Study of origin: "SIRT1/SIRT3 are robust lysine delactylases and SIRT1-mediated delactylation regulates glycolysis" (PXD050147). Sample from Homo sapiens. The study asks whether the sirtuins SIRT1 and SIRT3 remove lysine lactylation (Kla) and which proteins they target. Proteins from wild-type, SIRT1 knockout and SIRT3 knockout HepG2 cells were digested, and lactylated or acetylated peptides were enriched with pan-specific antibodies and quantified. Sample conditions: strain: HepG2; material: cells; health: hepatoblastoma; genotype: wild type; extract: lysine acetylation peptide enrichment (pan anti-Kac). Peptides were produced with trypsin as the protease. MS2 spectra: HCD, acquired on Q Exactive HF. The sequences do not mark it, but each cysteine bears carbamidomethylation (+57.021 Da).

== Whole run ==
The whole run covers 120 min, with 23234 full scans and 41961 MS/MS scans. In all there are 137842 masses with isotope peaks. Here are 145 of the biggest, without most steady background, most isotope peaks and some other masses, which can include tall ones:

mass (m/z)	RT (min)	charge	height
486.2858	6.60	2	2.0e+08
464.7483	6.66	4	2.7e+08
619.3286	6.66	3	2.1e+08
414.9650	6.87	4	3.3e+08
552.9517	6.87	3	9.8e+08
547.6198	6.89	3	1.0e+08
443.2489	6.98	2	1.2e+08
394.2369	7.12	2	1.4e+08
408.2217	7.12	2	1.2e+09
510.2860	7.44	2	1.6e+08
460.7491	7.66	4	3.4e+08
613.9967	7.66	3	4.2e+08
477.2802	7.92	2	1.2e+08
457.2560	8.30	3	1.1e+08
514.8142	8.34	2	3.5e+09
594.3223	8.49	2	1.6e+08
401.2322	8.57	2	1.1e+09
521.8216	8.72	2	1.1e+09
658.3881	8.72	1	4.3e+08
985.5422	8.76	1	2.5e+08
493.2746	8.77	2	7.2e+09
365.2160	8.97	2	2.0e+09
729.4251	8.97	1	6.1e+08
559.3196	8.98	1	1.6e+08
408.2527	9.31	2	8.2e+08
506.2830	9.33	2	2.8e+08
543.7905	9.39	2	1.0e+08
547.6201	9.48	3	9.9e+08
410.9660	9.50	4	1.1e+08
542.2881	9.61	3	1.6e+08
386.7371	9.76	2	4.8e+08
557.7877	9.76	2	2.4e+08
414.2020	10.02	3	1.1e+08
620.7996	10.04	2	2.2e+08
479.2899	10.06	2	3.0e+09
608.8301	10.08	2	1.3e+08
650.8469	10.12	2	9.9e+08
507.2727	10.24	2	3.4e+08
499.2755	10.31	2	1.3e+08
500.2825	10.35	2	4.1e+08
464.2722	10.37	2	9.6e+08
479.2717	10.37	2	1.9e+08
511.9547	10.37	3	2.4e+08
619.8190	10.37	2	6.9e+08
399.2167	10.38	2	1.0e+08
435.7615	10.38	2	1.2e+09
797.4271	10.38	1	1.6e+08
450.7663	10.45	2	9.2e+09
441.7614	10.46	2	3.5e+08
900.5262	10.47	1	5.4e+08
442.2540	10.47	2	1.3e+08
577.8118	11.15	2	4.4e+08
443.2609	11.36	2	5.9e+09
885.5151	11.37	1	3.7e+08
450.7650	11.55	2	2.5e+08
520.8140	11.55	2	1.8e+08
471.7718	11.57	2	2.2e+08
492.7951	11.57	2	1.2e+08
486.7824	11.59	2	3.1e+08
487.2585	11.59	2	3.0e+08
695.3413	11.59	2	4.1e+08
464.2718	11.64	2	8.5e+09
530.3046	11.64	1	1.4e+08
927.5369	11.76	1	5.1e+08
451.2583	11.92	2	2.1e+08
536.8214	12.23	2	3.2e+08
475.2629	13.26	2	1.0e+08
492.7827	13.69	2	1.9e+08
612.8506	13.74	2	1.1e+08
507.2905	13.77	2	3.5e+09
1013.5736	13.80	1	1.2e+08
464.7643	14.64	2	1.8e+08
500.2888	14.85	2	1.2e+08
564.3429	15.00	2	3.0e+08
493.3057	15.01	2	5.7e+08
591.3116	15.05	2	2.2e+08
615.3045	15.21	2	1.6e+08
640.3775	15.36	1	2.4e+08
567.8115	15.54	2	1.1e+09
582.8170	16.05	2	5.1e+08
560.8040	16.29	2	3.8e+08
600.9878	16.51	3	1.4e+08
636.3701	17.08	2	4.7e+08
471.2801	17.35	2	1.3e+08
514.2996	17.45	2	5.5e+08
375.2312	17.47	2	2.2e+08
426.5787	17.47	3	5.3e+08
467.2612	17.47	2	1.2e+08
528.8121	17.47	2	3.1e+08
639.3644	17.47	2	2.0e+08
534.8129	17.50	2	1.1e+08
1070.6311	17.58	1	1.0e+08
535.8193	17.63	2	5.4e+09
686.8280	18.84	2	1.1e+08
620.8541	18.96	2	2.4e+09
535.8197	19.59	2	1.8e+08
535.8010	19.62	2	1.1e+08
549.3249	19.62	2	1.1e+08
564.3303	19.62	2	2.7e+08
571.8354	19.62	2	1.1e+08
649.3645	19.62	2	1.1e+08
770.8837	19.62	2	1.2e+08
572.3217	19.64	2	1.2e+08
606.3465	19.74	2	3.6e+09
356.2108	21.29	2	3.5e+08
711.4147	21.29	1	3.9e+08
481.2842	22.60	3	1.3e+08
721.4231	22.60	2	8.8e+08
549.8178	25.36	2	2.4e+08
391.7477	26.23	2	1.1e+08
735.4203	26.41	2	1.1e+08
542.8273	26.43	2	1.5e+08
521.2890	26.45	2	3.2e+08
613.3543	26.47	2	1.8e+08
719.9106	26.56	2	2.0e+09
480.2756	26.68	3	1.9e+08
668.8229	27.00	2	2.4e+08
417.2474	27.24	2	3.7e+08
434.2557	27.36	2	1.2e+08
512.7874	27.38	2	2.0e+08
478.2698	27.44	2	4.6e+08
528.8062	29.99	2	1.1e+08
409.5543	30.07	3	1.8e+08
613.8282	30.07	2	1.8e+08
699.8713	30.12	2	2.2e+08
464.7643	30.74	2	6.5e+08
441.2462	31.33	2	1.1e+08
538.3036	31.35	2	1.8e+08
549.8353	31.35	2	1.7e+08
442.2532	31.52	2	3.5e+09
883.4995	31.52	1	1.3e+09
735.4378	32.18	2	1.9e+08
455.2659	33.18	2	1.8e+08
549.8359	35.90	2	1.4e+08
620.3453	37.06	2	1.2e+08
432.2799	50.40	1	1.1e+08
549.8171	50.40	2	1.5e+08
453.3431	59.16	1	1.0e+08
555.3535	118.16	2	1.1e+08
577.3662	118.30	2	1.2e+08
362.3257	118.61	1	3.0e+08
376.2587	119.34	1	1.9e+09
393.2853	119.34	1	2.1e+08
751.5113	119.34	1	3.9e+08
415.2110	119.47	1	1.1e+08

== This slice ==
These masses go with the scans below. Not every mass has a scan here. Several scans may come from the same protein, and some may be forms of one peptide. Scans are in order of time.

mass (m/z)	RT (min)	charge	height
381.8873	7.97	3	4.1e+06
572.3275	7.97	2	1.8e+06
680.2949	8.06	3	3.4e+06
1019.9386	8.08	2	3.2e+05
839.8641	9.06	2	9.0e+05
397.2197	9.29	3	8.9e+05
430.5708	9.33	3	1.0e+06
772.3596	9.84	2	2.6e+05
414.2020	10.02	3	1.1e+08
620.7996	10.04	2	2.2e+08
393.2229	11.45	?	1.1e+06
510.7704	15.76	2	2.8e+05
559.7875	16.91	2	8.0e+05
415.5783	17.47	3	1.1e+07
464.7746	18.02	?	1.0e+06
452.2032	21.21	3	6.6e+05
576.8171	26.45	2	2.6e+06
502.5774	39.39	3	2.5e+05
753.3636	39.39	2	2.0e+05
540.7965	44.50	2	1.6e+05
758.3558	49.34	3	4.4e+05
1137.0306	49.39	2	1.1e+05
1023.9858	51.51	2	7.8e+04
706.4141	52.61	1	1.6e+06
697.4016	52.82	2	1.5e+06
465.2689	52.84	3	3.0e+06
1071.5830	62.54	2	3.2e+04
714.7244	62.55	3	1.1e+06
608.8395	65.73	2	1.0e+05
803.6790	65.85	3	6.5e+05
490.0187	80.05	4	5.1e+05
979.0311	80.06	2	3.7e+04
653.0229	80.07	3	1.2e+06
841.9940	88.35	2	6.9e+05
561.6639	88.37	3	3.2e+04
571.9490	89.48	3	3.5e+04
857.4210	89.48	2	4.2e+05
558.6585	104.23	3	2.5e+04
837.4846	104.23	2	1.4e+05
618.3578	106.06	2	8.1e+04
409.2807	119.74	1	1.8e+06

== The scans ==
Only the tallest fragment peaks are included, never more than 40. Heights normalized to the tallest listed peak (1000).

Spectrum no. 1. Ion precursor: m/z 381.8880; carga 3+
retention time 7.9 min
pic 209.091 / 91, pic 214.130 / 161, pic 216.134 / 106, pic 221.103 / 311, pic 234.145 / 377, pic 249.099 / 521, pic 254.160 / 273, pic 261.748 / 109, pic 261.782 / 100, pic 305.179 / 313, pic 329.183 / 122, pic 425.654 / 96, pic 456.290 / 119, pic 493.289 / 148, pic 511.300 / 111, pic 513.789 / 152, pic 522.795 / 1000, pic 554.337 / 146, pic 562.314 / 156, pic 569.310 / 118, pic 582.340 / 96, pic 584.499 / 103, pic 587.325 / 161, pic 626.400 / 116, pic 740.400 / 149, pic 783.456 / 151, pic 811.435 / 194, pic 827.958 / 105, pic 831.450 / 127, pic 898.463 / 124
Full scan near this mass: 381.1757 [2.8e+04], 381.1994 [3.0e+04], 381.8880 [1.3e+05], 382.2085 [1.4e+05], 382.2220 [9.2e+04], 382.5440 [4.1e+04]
Best match: VGRPTASK(+42.01)ASK
ID confidence: secure, 99%
Lower-ranked matches: none found
From: Nuclear ubiquitous casein and cyclin-dependent kinase substrate 1 (NUCKS1, Q9H1E3)
Peak assignments:
m/z 214.130: int(GR)
m/z 216.134: y2-H2O
m/z 234.145: y2
m/z 254.160: int(RP)
m/z 305.179: y3
m/z 329.183: int(ASK(+42.01))
m/z 493.289: b5-H2O
m/z 511.300: b5
m/z 513.789: y10-H2O++
m/z 522.795: y10++
m/z 554.337: a6
m/z 562.314: y5
m/z 582.340: b6
m/z 831.450: y8

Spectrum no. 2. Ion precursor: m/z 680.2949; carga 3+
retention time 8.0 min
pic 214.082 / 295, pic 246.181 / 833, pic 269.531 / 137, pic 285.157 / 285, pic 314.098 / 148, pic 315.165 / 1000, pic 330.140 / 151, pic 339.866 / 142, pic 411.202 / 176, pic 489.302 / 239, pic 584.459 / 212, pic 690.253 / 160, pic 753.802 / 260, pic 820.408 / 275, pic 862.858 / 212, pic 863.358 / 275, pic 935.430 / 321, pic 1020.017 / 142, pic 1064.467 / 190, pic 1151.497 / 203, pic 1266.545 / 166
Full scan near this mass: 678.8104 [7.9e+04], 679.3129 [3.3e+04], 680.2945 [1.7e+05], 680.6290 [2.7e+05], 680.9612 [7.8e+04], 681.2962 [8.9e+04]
Best match: SGK(+42.01)NSQEDSEDSEDKDVK
ID confidence: favoured, 80%
Lower-ranked matches: (+42.01)-SGKNSQEDSEDSEDKDVK [outside chance, 5%]
These differ only in where the modification sits.
From: Nuclear ubiquitous casein and cyclin-dependent kinase substrate 1 (NUCKS1, Q9H1E3)
Peak assignments, taking the likeliest candidate:
m/z 246.181: y2
m/z 285.157: int(K(+42.01)N)
m/z 315.165: b3
m/z 330.140: int(NSQ)
m/z 411.202: b4-H2O
m/z 489.302: y4
m/z 753.802: y13-NH3++
m/z 820.408: y7
m/z 862.858: y15++
m/z 863.358: y15++ isotope
m/z 935.430: y8
m/z 1064.467: y9
m/z 1151.497: y10
m/z 1266.545: y11

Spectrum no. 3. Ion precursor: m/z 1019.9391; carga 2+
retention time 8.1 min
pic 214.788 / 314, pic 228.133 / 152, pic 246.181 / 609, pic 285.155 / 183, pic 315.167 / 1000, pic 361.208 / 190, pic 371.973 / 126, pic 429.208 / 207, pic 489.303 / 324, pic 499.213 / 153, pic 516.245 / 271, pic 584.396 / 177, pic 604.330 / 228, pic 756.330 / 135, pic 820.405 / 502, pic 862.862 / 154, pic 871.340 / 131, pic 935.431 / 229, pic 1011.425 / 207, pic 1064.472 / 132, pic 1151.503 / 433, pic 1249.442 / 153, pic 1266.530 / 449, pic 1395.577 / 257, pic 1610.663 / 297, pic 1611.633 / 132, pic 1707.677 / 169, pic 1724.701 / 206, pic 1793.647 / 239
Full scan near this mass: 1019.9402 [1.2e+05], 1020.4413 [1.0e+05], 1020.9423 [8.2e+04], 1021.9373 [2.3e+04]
Best match: SGK(+42.01)NSQEDSEDSEDKDVK
ID confidence: probable, 95%
Lower-ranked matches: none found
From: Nuclear ubiquitous casein and cyclin-dependent kinase substrate 1 (NUCKS1, Q9H1E3)
Peak assignments:
m/z 228.133: int(GK(+42.01))
m/z 246.181: y2
m/z 285.155: int(K(+42.01)N)
m/z 315.167: b3
m/z 361.208: y3
m/z 429.208: b4
m/z 489.303: y4
m/z 499.213: b5-NH3
m/z 516.245: b5
m/z 604.330: y5
m/z 820.405: y7
m/z 862.862: y15++
m/z 871.340: b8-NH3
m/z 935.431: y8
m/z 1011.425: prec-NH3++
m/z 1064.472: y9
m/z 1151.503: y10
m/z 1266.530: y11
m/z 1395.577: y12
m/z 1610.663: y14
m/z 1707.677: y15-NH3
m/z 1724.701: y15

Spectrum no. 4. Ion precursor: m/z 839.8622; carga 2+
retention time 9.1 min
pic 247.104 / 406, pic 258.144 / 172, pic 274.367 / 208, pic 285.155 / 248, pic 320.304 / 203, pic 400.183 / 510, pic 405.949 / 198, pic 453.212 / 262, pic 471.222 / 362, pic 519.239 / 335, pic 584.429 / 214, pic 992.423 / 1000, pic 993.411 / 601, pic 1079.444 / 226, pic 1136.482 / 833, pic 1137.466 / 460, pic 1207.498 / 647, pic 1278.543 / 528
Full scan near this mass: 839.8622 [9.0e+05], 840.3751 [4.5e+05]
Best match: DGGK(+42.01)AAGSPSSSDQDEK picked at isotope +1
ID confidence: probable, 90%
Lower-ranked matches: none found
From: Protein PRRC2C (PRRC2C, Q9Y520)
Peak assignments:
m/z 258.144: y2-H2O
m/z 285.155: int(GGK(+42.01))
m/z 400.183: b4
m/z 453.212: b5-H2O
m/z 471.222: b5
m/z 519.239: y4
m/z 992.423: y9
m/z 1079.444: y10
m/z 1136.482: y11
m/z 1207.498: y12
m/z 1278.543: y13

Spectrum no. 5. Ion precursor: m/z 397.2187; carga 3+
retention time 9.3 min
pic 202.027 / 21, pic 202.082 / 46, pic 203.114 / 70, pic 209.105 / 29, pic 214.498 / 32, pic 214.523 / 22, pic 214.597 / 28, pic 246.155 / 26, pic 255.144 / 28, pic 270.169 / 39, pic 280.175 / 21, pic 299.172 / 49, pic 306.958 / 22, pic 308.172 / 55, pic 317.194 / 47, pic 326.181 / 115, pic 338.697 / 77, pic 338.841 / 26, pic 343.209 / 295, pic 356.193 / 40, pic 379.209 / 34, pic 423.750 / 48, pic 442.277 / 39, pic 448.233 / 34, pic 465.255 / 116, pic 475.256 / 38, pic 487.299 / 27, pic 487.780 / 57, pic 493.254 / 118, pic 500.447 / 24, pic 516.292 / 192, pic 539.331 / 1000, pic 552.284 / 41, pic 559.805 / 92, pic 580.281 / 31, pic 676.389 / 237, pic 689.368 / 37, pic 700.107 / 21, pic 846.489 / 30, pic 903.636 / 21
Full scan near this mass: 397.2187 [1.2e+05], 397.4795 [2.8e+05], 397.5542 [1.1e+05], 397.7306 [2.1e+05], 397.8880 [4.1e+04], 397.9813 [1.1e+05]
Best match: ASGGAK(+42.01)HPVPAR
ID confidence: secure, 99%
Lower-ranked matches: none found
From: Putative RNA-binding protein 15B (RBM15B, Q8NDT2)
Peak assignments:
m/z 202.082: int(SGG)
m/z 246.155: y2
m/z 270.169: y5++
m/z 280.175: int(K(+42.01)H-CO)
m/z 299.172: int(GAK(+42.01))
m/z 308.172: int(K(+42.01)H)
m/z 326.181: y3-NH3
m/z 338.697: y6++
m/z 343.209: y3
m/z 356.193: int(GGAK(+42.01))
m/z 379.209: int(AK(+42.01)H)
m/z 423.750: y7++
m/z 442.277: y4
m/z 487.780: y9++
m/z 516.292: y10++
m/z 539.331: y5
m/z 559.805: y11++
m/z 676.389: y6
m/z 846.489: y7

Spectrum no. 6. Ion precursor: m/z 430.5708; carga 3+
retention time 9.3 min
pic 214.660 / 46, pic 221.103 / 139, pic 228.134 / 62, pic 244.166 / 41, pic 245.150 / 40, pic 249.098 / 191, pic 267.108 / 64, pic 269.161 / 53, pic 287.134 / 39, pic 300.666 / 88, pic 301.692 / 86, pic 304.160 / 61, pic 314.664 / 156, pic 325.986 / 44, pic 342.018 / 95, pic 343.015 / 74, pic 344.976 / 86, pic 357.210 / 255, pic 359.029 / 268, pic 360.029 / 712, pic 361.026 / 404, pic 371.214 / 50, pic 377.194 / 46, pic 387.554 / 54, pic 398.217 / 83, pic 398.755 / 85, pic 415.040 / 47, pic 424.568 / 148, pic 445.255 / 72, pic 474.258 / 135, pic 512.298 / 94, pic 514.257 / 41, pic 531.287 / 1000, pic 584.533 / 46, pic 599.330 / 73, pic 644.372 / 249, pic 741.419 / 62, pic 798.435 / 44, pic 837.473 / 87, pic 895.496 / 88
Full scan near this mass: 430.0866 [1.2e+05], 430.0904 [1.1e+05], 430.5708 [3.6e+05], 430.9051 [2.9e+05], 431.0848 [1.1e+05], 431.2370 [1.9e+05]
Best match: EHKPGPIGK(+42.01)ER
ID confidence: secure, 99%
Lower-ranked matches: none found
From: Protein PRRC2C (PRRC2C, Q9Y520)
Peak assignments:
m/z 228.134: int(GK(+42.01))
m/z 249.098: b2-H2O
m/z 267.108: b2
m/z 287.134: y2-NH3
m/z 304.160: y2
m/z 314.664: b6-H2O++
m/z 371.214: y6++
m/z 377.194: b3-H2O
m/z 387.554: y10+++
m/z 424.568: prec-H2O+++
m/z 474.258: y3
m/z 512.298: y9++
m/z 514.257: y4-NH3
m/z 531.287: y4
m/z 644.372: y5
m/z 741.419: y6
m/z 798.435: y7
m/z 895.496: y8

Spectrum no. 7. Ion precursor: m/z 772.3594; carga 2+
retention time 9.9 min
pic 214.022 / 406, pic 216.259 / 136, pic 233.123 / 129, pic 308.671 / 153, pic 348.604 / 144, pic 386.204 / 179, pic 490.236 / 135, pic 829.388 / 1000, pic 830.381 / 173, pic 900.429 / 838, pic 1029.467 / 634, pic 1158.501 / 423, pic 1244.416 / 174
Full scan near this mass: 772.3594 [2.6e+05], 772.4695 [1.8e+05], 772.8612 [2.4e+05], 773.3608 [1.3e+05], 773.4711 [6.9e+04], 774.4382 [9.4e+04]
Best match: SGAK(+42.01)EEAGPGGAGGGGSR
ID confidence: probable, 85%
Lower-ranked matches: anything else [outside chance, 15%]
From: Splicing factor, suppressor of white-apricot homolog (SFSWAP, Q12872)
Peak assignments:
m/z 386.204: b4
m/z 490.236: y6
m/z 829.388: y11
m/z 900.429: y12
m/z 1029.467: y13
m/z 1158.501: y14

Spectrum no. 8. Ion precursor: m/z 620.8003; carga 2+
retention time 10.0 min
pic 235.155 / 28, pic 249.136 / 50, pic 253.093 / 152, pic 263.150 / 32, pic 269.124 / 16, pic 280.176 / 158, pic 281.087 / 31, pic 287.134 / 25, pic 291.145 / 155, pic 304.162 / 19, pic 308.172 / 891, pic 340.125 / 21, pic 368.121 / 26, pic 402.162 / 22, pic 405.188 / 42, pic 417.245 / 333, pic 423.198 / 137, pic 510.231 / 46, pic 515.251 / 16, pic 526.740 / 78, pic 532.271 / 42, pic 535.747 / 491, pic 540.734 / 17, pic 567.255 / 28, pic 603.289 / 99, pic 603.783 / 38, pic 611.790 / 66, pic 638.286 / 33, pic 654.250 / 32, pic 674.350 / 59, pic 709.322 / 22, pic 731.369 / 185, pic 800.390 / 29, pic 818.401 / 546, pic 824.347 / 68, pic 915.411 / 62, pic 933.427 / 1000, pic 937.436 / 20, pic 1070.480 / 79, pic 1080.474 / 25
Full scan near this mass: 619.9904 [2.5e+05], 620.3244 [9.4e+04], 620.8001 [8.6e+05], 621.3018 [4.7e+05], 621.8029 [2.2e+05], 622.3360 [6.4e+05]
Best match: K(+42.01)HDSGAADLER
ID confidence: secure, 98%
Lower-ranked matches: none found
From: Huntingtin-interacting protein K (HYPK, Q9NX55)
Peak assignments:
m/z 253.093: int(HD)
m/z 280.176: a2
m/z 287.134: y2-NH3
m/z 291.145: b2-NH3
m/z 304.162: y2
m/z 308.172: b2
m/z 340.125: int(HDS)
m/z 405.188: b3-H2O
m/z 417.245: y3
m/z 423.198: b3
m/z 510.231: b4
m/z 515.251: y4-NH3
m/z 526.740: y10-H2O++
m/z 532.271: y4
m/z 535.747: y10++
m/z 567.255: b5
m/z 611.790: prec-H2O++
m/z 638.286: b6
m/z 674.350: y6
m/z 709.322: b7
m/z 731.369: y7
m/z 800.390: y8-H2O
m/z 818.401: y8
m/z 824.347: b8
m/z 915.411: y9-H2O
m/z 933.427: y9
m/z 937.436: b9
m/z 1070.480: y10

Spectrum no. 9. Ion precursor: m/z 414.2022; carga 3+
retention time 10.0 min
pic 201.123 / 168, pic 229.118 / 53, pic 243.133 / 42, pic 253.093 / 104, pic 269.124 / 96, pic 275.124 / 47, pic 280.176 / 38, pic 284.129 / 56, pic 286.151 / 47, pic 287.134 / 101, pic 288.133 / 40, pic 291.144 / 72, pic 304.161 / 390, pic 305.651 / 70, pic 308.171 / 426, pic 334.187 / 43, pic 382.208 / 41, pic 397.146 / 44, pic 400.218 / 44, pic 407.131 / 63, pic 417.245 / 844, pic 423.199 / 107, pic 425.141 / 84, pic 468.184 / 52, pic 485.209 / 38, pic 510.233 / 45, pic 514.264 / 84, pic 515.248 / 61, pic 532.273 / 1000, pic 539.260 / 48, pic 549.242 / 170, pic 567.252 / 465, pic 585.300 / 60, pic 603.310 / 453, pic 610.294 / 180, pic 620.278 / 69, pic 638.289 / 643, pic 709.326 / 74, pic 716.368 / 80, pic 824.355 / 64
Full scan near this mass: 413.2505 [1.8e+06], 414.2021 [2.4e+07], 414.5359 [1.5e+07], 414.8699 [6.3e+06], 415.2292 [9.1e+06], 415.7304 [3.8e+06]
Same neutral mass as scan 8, at another charge and at about the same time. Shared peaks include scan 8's b4, b5, b6, b7, b8, y2, y3 and y4.
Best match: K(+42.01)HDSGAADLER
ID confidence: secure, 99%
Lower-ranked matches: none found
From: Huntingtin-interacting protein K (HYPK, Q9NX55)
Peak assignments:
m/z 201.123: int(DL-CO)
m/z 229.118: int(DL)
m/z 243.133: int(LE)
m/z 253.093: int(HD)
m/z 275.124: b5-H2O++
m/z 280.176: a2
m/z 284.129: b5++
m/z 286.151: y2-H2O
m/z 287.134: y2-NH3
m/z 291.144: b2-NH3
m/z 304.161: y2
m/z 308.171: b2
m/z 397.146: int(HDSG)
m/z 400.218: y3-NH3
m/z 417.245: y3
m/z 423.199: b3
m/z 510.233: b4
m/z 514.264: y4-H2O
m/z 515.248: y4-NH3
m/z 532.273: y4
m/z 539.260: a5
m/z 549.242: b5-H2O
m/z 567.252: b5
m/z 585.300: y5-H2O
m/z 603.310: y5
m/z 610.294: a6
m/z 620.278: b6-H2O
m/z 638.289: b6
m/z 709.326: b7
m/z 824.355: b8

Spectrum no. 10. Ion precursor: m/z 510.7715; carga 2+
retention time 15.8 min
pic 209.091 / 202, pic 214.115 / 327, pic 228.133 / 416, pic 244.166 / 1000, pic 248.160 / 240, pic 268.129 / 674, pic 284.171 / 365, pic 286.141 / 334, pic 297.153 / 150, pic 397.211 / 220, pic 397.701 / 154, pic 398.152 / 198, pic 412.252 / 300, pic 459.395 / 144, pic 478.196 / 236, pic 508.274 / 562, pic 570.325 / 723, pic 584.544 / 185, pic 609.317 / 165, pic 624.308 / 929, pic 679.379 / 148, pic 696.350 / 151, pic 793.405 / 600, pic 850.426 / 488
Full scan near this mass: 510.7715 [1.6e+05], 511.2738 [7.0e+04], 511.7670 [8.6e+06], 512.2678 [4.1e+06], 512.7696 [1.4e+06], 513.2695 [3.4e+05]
Best match: K(+42.01)GPSTPYTK
ID confidence: secure, 98%
Lower-ranked matches: none found
From: SWI/SNF complex subunit SMARCC2 (SMARCC2, Q8TAQ2)
Peak assignments:
m/z 228.133: b2
m/z 248.160: y2
m/z 268.129: int(PST-H2O)
m/z 286.141: int(PST)
m/z 508.274: y4
m/z 609.317: y5
m/z 696.350: y6
m/z 793.405: y7
m/z 850.426: y8

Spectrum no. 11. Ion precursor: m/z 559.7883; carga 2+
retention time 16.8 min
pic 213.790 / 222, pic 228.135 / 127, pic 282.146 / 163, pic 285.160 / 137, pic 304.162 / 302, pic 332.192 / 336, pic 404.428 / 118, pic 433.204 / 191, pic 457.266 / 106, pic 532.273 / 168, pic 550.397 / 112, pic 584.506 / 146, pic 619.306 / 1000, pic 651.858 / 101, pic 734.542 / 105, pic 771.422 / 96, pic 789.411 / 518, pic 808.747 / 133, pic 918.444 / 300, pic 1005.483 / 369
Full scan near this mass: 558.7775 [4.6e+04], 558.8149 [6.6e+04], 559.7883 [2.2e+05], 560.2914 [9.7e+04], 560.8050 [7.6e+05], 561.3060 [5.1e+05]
Best match: LSEK(+42.01)SVEER
ID confidence: secure, 99%
Lower-ranked matches: none found
From: Lamina-associated polypeptide 2, isoform alpha (TMPO, P42166)
Peak assignments:
m/z 304.162: y2
m/z 433.204: y3
m/z 532.273: y4
m/z 619.306: y5
m/z 789.411: y6
m/z 1005.483: y8

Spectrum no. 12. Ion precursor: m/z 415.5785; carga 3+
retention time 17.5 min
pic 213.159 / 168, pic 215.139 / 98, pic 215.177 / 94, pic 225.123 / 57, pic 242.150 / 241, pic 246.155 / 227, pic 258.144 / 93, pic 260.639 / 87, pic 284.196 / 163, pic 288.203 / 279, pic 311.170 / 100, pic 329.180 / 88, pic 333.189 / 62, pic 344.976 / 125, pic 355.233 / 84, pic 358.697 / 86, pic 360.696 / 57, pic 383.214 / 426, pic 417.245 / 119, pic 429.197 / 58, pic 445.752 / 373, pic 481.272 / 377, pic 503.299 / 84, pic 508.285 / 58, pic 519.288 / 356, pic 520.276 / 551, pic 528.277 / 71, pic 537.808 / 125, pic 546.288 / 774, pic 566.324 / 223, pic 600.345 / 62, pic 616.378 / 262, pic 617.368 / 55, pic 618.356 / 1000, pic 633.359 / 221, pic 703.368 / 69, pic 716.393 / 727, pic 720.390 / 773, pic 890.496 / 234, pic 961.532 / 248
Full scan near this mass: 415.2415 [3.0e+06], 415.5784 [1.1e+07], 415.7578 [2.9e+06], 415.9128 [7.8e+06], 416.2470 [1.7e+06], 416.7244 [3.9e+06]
Best match: LGLAK(+42.01)SIHHAR
ID confidence: secure, 99%
Lower-ranked matches: none found
From: Small ribosomal subunit protein uS4 (RPS9, P46781)
Peak assignments:
m/z 242.150: int(AK(+42.01))
m/z 246.155: y2
m/z 258.144: int(K(+42.01)S)
m/z 260.639: y4++
m/z 284.196: b3
m/z 311.170: int(AK(+42.01)S-H2O)
m/z 329.180: int(AK(+42.01)S)
m/z 355.233: b4
m/z 360.696: y6++
m/z 383.214: y3
m/z 445.752: y7++
m/z 481.272: y8++
m/z 508.285: int(K(+42.01)SIH)
m/z 520.276: y4
m/z 537.808: y9++
m/z 566.324: y10++
m/z 633.359: y5
m/z 703.368: y6-NH3
m/z 720.390: y6
m/z 890.496: y7
m/z 961.532: y8

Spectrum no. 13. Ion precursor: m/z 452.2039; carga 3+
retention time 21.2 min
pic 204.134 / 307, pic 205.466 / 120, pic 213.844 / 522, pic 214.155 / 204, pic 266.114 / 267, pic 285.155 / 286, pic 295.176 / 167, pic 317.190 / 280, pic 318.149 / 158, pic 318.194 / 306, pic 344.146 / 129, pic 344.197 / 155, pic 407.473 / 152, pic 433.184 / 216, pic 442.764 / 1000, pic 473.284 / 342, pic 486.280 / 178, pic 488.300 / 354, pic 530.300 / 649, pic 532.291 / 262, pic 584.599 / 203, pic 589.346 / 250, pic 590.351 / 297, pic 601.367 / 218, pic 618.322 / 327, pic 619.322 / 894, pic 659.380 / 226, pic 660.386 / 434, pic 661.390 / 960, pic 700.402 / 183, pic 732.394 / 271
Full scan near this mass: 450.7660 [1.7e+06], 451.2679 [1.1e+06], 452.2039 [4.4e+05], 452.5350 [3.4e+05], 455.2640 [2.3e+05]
Best match: unassigned

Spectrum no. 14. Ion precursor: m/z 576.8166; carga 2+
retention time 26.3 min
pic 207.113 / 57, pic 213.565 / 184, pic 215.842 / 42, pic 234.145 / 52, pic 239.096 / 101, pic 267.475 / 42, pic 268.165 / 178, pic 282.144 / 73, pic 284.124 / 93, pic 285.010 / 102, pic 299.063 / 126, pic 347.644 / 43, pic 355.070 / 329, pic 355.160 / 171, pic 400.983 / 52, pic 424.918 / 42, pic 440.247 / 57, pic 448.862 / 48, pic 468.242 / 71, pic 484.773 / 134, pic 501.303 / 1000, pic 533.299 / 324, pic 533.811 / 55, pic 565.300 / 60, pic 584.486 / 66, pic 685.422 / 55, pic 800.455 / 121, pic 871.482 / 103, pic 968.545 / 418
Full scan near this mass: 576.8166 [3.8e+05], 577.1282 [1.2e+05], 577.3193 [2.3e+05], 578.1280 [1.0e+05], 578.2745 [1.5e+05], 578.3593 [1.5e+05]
Best match: SPPADAIPK(+42.01)SK
ID confidence: secure, 98%
Lower-ranked matches: none found
From: Regulator of chromosome condensation (RCC1, P18754)
Peak assignments:
m/z 234.145: y2
m/z 268.165: int(PK(+42.01))
m/z 282.144: b3
m/z 284.124: int(PAD)
m/z 355.160: int(PADA)
m/z 468.242: int(PADAI)
m/z 484.773: y9++
m/z 501.303: y4
m/z 533.299: y10++
m/z 565.300: int(PPADAI)
m/z 685.422: y6
m/z 800.455: y7
m/z 871.482: y8
m/z 968.545: y9

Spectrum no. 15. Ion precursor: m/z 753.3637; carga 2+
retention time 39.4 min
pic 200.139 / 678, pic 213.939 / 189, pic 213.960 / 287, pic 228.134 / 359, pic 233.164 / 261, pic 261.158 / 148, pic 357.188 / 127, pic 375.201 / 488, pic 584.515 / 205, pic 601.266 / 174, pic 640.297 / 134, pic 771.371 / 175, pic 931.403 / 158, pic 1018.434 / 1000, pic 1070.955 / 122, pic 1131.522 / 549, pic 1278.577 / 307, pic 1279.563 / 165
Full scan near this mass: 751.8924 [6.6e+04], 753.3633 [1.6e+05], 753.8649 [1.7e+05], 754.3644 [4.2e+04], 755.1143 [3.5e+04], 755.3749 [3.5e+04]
Best match: NLFISCK(+42.01)SSHDR
ID confidence: secure, 99%
Lower-ranked matches: none found
From: Lamina-associated polypeptide 2, isoform alpha (TMPO, P42166)
Peak assignments:
m/z 200.139: a2
m/z 228.134: b2
m/z 233.164: int(LF-CO)
m/z 261.158: int(LF)
m/z 357.188: b3-H2O
m/z 375.201: b3
m/z 601.266: y5
m/z 771.371: y6
m/z 931.403: y7
m/z 1018.434: y8
m/z 1131.522: y9
m/z 1278.577: y10

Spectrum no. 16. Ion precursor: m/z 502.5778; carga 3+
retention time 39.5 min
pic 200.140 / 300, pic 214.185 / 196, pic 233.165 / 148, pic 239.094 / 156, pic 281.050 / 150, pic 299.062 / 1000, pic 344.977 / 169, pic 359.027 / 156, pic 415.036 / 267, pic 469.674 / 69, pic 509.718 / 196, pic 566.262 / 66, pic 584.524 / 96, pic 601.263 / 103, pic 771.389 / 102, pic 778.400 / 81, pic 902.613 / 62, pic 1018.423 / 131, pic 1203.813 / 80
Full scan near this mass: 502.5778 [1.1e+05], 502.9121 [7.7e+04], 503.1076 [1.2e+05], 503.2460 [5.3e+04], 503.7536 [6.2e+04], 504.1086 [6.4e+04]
The same neutral mass as scan 15, in a different charge state and at about the same time. Recurring here: that scan's y5, y6 and y8.
Best match: NLFISCK(+42.01)SSHDR
ID confidence: probable, 90%
Lower-ranked matches: none found
From: Lamina-associated polypeptide 2, isoform alpha (TMPO, P42166)
Peak assignments:
m/z 200.140: a2
m/z 509.718: y8++
m/z 566.262: y9++
m/z 601.263: y5
m/z 771.389: y6
m/z 1018.423: y8

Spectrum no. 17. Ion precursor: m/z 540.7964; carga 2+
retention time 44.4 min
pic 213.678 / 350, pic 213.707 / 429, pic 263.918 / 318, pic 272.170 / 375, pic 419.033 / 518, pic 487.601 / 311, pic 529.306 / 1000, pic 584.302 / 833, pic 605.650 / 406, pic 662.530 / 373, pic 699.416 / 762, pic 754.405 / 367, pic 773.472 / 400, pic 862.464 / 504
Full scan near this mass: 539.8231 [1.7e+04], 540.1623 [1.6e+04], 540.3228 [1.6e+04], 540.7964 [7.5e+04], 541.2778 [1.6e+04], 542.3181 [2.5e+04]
Best match: AFYK(+42.01)GTVPR
ID confidence: secure, 99%
Lower-ranked matches: none found
From: Tricarboxylate transport protein, mitochondrial (SLC25A1, P53007)
Peak assignments:
m/z 272.170: y2
m/z 529.306: y5
m/z 699.416: y6
m/z 862.464: y7

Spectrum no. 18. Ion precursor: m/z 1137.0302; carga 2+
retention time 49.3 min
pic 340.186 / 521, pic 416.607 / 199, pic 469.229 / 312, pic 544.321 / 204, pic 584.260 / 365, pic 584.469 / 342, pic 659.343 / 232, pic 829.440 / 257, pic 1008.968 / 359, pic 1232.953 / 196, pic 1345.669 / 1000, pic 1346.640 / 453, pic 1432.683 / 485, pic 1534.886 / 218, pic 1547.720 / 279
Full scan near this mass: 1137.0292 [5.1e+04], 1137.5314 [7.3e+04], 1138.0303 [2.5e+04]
Best match: QEPLEEDSPSSSSAGLDK(+42.01)AQR
ID confidence: probable, 90%
Lower-ranked matches: none found
From: Fos-related antigen 2 (FOSL2, P15408)
Peak assignments:
m/z 340.186: int(EPL)
m/z 469.229: int(EPLE)
m/z 544.321: y4
m/z 659.343: y5
m/z 829.440: y7
m/z 1345.669: y13
m/z 1432.683: y14
m/z 1547.720: y15

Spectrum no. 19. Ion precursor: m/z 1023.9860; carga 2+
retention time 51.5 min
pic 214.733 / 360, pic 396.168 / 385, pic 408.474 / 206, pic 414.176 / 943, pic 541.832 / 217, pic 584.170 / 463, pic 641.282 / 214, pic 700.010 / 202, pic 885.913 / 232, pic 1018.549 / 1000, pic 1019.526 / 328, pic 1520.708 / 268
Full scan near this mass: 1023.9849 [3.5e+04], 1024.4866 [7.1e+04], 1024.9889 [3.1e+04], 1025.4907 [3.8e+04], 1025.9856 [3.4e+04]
Best match: EFHLNESGDPSSK(+42.01)STEIK
ID confidence: uncertain, 50%
Lower-ranked matches: EFHLNESGDPSSKSTEIK(+42.01) [outside chance, 10%]; anything else [uncertain, 40%]
These differ only in where the modification sits.
From: Protein SET (SET, Q01105), if the peptide is right
Peak assignments, taking the likeliest candidate:
m/z 396.168: b3-H2O
m/z 414.176: b3
m/z 885.913: y16++
m/z 1018.549: y9
m/z 1520.708: y14

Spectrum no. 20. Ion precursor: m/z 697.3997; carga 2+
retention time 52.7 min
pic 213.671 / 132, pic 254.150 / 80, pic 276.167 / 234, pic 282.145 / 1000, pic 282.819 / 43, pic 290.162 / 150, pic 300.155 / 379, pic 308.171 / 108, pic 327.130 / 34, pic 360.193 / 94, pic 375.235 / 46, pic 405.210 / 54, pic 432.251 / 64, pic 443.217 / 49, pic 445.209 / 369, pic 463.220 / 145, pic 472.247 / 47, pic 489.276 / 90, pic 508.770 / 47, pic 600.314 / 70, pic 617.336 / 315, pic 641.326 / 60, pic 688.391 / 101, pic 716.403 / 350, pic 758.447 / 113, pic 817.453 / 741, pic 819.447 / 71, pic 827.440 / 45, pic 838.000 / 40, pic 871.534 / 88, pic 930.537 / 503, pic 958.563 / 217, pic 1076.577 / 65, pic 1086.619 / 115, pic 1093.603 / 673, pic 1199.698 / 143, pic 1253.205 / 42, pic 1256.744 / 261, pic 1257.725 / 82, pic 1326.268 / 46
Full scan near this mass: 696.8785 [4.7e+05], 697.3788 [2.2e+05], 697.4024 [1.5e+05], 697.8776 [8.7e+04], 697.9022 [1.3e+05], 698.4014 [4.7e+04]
Best match: HGLQSLGK(+42.01)VGISR
ID confidence: secure, 99%
Lower-ranked matches: none found
From: Protein PRRC2C (PRRC2C, Q9Y520)
Peak assignments:
m/z 290.162: b3-H2O
m/z 308.171: b3
m/z 375.235: y3
m/z 432.251: y4
m/z 688.391: prec-H2O++
m/z 758.447: y7
m/z 871.534: y8
m/z 958.563: y9
m/z 1086.619: y10
m/z 1199.698: y11

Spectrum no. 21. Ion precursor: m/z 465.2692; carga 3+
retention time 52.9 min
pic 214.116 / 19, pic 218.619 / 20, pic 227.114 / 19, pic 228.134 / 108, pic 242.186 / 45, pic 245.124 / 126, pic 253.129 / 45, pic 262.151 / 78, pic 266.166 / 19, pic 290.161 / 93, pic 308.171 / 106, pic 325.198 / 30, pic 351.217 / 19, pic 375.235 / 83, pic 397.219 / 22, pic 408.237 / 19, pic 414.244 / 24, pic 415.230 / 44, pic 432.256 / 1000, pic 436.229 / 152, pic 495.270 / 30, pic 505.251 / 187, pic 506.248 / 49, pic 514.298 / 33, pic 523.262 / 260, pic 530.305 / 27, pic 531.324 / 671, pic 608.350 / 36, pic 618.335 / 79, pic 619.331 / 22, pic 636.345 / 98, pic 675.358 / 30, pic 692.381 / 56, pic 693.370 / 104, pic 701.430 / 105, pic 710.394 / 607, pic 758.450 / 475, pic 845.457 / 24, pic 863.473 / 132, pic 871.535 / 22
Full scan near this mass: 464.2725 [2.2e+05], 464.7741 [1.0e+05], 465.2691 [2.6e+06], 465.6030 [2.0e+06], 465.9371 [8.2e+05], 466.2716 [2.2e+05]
Same neutral mass as scan 20, at another charge and at about the same time. The peaks in common include scan 20's b3, y3, y4, y7 and y8.
Best match: HGLQSLGK(+42.01)VGISR
ID confidence: secure, 99%
Lower-ranked matches: none found
From: Protein PRRC2C (PRRC2C, Q9Y520)
Peak assignments:
m/z 218.619: b4++
m/z 228.134: int(GK(+42.01))
m/z 245.124: y2-NH3
m/z 253.129: b5-H2O++
m/z 262.151: y2
m/z 266.166: y5++
m/z 290.161: b3-H2O
m/z 308.171: b3
m/z 351.217: y6++
m/z 375.235: y3
m/z 408.237: a4
m/z 414.244: y4-H2O
m/z 415.230: y4-NH3
m/z 432.256: y4
m/z 436.229: b4
m/z 495.270: a5
m/z 505.251: b5-H2O
m/z 514.298: y5-NH3
m/z 523.262: b5
m/z 531.324: y5
m/z 608.350: a6
m/z 618.335: b6-H2O
m/z 636.345: b6
m/z 675.358: b7-H2O
m/z 693.370: b7
m/z 701.430: y6
m/z 758.450: y7
m/z 845.457: b8-H2O
m/z 863.473: b8
m/z 871.535: y8

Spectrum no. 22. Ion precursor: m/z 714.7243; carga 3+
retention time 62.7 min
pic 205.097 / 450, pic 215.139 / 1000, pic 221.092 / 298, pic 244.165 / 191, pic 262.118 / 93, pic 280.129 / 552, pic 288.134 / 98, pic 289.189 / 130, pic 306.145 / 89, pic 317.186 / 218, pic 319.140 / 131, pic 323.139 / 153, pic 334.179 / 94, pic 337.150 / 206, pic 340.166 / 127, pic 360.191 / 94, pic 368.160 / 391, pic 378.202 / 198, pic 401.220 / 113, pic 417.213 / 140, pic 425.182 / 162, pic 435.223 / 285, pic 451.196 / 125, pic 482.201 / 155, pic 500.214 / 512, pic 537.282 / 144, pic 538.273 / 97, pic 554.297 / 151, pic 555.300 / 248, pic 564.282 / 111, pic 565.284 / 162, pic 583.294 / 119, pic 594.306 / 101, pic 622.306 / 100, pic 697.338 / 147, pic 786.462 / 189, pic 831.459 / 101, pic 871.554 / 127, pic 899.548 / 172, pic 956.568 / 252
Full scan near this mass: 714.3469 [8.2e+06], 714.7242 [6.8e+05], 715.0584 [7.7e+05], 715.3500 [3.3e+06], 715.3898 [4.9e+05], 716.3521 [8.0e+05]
Best match: K(+42.01)PRPPPALGPEETSASAGLPK
ID confidence: probable, 90%
Lower-ranked matches: none found
From: Protein SET (SET, Q01105)
Peak assignments:
m/z 244.165: y2
m/z 622.306: y13++
m/z 786.462: b7
m/z 831.459: y9
m/z 871.554: a8
m/z 899.548: b8
m/z 956.568: b9

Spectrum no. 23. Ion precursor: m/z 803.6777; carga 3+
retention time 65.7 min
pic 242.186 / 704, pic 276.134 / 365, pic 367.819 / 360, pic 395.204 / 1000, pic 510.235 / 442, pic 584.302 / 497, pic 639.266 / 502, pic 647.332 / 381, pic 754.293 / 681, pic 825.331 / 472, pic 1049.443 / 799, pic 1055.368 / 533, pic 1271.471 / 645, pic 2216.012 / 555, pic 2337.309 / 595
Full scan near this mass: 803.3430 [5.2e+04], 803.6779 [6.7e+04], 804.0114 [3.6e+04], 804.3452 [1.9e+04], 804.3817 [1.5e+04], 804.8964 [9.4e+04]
Best match: K(+42.01)VVDYSQFQESDDADEDYGR picked at isotope +1
ID confidence: probable, 90%
Lower-ranked matches: none found
From: Nuclear ubiquitous casein and cyclin-dependent kinase substrate 1 (NUCKS1, Q9H1E3)
Peak assignments:
m/z 242.186: a2
m/z 276.134: int(QF)
m/z 395.204: y3
m/z 510.235: y4
m/z 639.266: y5
m/z 647.332: b5
m/z 754.293: y6
m/z 825.331: y7
m/z 1055.368: y9
m/z 1271.471: y11

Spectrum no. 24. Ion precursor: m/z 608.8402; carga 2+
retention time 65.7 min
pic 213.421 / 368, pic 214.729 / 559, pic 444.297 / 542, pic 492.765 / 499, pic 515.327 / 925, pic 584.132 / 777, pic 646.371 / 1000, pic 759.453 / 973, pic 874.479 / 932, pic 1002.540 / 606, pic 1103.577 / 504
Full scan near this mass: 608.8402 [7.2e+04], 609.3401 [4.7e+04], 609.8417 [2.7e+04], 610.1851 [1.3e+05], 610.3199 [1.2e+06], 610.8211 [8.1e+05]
Best match: ITQDLMAK(+42.01)VR
ID confidence: secure, 99%
Lower-ranked matches: none found
From: Splicing factor, suppressor of white-apricot homolog (SFSWAP, Q12872)
Peak assignments:
m/z 444.297: y3
m/z 492.765: y8-H2O++
m/z 515.327: y4
m/z 646.371: y5
m/z 759.453: y6
m/z 874.479: y7
m/z 1002.540: y8
m/z 1103.577: y9

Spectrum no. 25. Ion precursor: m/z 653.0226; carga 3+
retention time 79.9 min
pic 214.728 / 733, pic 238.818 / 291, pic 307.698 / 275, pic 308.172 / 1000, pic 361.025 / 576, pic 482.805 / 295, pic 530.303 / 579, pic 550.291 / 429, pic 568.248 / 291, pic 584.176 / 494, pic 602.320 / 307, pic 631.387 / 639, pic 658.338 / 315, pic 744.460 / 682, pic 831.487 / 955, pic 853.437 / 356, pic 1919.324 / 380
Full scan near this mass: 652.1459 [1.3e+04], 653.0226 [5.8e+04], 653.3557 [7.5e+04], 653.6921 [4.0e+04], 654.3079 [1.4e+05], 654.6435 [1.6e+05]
Best match: K(+42.01)HLEINPDHSIIETLR
ID confidence: probable, 90%
Lower-ranked matches: none found
From: Heat shock protein HSP 90-alpha (HSP90AA1, P07900)
Peak assignments:
m/z 308.172: b2
m/z 550.291: b4
m/z 631.387: y5
m/z 744.460: y6
m/z 831.487: y7

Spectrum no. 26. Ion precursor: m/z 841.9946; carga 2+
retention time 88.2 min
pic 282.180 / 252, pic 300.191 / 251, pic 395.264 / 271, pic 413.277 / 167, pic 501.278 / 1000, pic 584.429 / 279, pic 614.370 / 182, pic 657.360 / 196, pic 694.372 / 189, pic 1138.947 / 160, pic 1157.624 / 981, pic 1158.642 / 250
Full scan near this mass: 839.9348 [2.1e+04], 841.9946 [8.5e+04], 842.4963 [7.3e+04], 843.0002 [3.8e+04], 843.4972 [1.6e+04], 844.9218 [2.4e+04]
Best match: LVSLIGSK(+42.01)TQIPTQR
ID confidence: probable, 90%
Lower-ranked matches: none found
From: Proteasome subunit alpha type-1 (PSMA1, P25786)
Peak assignments:
m/z 282.180: b3-H2O
m/z 300.191: b3
m/z 395.264: b4-H2O
m/z 413.277: b4
m/z 501.278: y4
m/z 614.370: y5
m/z 1157.624: y10

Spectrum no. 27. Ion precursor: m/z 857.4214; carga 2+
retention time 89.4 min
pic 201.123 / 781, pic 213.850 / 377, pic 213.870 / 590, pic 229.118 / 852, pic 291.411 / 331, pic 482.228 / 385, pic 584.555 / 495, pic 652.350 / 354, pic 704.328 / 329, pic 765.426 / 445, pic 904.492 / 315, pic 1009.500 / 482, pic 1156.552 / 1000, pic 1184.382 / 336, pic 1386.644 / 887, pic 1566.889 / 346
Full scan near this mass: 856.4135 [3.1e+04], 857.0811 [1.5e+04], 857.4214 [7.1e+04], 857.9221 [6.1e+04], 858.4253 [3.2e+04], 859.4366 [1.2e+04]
Best match: VEVTEFEDIK(+42.01)SGYR
ID confidence: secure, 99%
Lower-ranked matches: none found
From: Protein SET (SET, Q01105) (or a close relative)
Peak assignments:
m/z 201.123: a2
m/z 229.118: b2
m/z 482.228: y4
m/z 652.350: y5
m/z 765.426: y6
m/z 1009.500: y8
m/z 1156.552: y9
m/z 1386.644: y11

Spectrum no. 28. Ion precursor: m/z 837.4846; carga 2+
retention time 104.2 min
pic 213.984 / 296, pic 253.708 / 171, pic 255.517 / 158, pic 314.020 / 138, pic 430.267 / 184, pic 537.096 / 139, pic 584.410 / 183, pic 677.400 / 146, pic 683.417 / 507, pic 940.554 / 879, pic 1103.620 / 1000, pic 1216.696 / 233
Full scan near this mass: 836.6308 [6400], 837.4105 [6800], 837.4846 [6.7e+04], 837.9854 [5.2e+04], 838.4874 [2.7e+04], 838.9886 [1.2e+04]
Best match: GLSSLLYGSIPK(+42.01)AAVR
ID confidence: probable, 90%
Lower-ranked matches: none found
From: Tricarboxylate transport protein, mitochondrial (SLC25A1, P53007)
Peak assignments:
m/z 683.417: y6
m/z 940.554: y9
m/z 1103.620: y10
m/z 1216.696: y11

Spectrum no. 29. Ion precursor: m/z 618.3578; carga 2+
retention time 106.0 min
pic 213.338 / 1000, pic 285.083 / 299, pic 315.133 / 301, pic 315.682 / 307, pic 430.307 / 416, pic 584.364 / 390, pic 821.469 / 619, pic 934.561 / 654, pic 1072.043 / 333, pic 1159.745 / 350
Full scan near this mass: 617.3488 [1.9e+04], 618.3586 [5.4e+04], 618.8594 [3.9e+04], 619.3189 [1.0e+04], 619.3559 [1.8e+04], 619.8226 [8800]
Best match: MK(+42.01)LDYILGLK
ID confidence: probable, 90%
Lower-ranked matches: none found
From: Small ribosomal subunit protein uS4 (RPS9, P46781)
Peak assignments:
m/z 430.307: y4
m/z 821.469: y7
m/z 934.561: y8

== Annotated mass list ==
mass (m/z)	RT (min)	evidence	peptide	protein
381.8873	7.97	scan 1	VGRPTASK(+42.01)ASK	NUCKS1
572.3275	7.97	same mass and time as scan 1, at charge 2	VGRPTASK(+42.01)ASK	NUCKS1
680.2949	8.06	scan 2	SGK(+42.01)NSQEDSEDSEDKDVK (site uncertain)	NUCKS1
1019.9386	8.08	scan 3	SGK(+42.01)NSQEDSEDSEDKDVK	NUCKS1
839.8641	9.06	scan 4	DGGK(+42.01)AAGSPSSSDQDEK picked at isotope +1	PRRC2C
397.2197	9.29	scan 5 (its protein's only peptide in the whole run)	ASGGAK(+42.01)HPVPAR	RBM15B (rests on one peptide)
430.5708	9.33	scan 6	EHKPGPIGK(+42.01)ER	PRRC2C
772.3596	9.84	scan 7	SGAK(+42.01)EEAGPGGAGGGGSR	SFSWAP
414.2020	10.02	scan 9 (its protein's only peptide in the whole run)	K(+42.01)HDSGAADLER	HYPK (rests on one peptide)
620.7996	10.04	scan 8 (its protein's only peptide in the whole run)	K(+42.01)HDSGAADLER	HYPK (rests on one peptide)
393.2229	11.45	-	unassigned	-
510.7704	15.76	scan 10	K(+42.01)GPSTPYTK	SMARCC2
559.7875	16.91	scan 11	LSEK(+42.01)SVEER	TMPO
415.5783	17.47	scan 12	LGLAK(+42.01)SIHHAR	RPS9
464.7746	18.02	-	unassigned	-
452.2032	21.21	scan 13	unassigned	-
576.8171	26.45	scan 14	SPPADAIPK(+42.01)SK	RCC1
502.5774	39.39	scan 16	NLFISCK(+42.01)SSHDR	TMPO
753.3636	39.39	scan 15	NLFISCK(+42.01)SSHDR	TMPO
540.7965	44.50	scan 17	AFYK(+42.01)GTVPR	SLC25A1
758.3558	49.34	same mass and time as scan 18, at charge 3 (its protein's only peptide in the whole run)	QEPLEEDSPSSSSAGLDK(+42.01)AQR	FOSL2 (rests on one peptide)
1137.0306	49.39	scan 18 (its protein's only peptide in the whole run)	QEPLEEDSPSSSSAGLDK(+42.01)AQR	FOSL2 (rests on one peptide)
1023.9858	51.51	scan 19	EFHLNESGDPSSK(+42.01)STEIK (uncertain)	SET, if the peptide is right
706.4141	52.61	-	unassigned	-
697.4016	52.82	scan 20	HGLQSLGK(+42.01)VGISR	PRRC2C
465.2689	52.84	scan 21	HGLQSLGK(+42.01)VGISR	PRRC2C
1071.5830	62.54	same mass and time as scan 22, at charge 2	K(+42.01)PRPPPALGPEETSASAGLPK	SET
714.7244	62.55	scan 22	K(+42.01)PRPPPALGPEETSASAGLPK	SET
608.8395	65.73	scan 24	ITQDLMAK(+42.01)VR	SFSWAP
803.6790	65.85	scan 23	K(+42.01)VVDYSQFQESDDADEDYGR picked at isotope +1	NUCKS1
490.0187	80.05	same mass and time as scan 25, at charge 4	K(+42.01)HLEINPDHSIIETLR	HSP90AA1
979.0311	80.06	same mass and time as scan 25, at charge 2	K(+42.01)HLEINPDHSIIETLR	HSP90AA1
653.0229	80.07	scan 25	K(+42.01)HLEINPDHSIIETLR	HSP90AA1
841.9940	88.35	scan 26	LVSLIGSK(+42.01)TQIPTQR	PSMA1
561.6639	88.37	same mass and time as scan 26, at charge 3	LVSLIGSK(+42.01)TQIPTQR	PSMA1
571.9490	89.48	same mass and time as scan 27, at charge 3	VEVTEFEDIK(+42.01)SGYR	SET (or a close relative)
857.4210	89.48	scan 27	VEVTEFEDIK(+42.01)SGYR	SET (or a close relative)
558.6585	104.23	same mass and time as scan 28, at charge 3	GLSSLLYGSIPK(+42.01)AAVR	SLC25A1
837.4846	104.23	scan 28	GLSSLLYGSIPK(+42.01)AAVR	SLC25A1
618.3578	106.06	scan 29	MK(+42.01)LDYILGLK	RPS9
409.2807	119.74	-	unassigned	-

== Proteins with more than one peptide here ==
- Scans 1, 2, 3 and 23: 3 peptides of Nuclear ubiquitous casein and cyclin-dependent kinase substrate 1 (NUCKS1, Q9H1E3). These scans cover residues 9-28, 50-67 and 189-199 of its 243 residues.
- Scans 4, 6, 20 and 21: 3 peptides of Protein PRRC2C (PRRC2C, Q9Y520). These scans cover residues 40-52, 180-196 and 2111-2121 of its 2896 residues.
- Scans 7 and 24: 2 peptides of Splicing factor, suppressor of white-apricot homolog (SFSWAP, Q12872). These scans cover residues 15-32 and 928-937 of its 951 residues.
- Scans 11, 15 and 16: 2 peptides of Lamina-associated polypeptide 2, isoform alpha (TMPO, P42166). These scans cover residues 275-286 and 432-440 of its 694 residues.
- Scans 12 and 29: 2 peptides of Small ribosomal subunit protein uS4 (RPS9, P46781). These scans cover residues 92-101 and 117-127 of its 194 residues.
- Scans 17 and 28: 2 peptides of Tricarboxylate transport protein, mitochondrial (SLC25A1, P53007). These scans cover residues 86-101 and 274-282 of its 311 residues.
- Scans 22 and 27: 2 peptides of Protein SET (SET, Q01105). These scans cover residues 15-35 and 123-136 of its 290 residues. 1 of the peptides could also come from a close relative. Scan 19 may belong here too.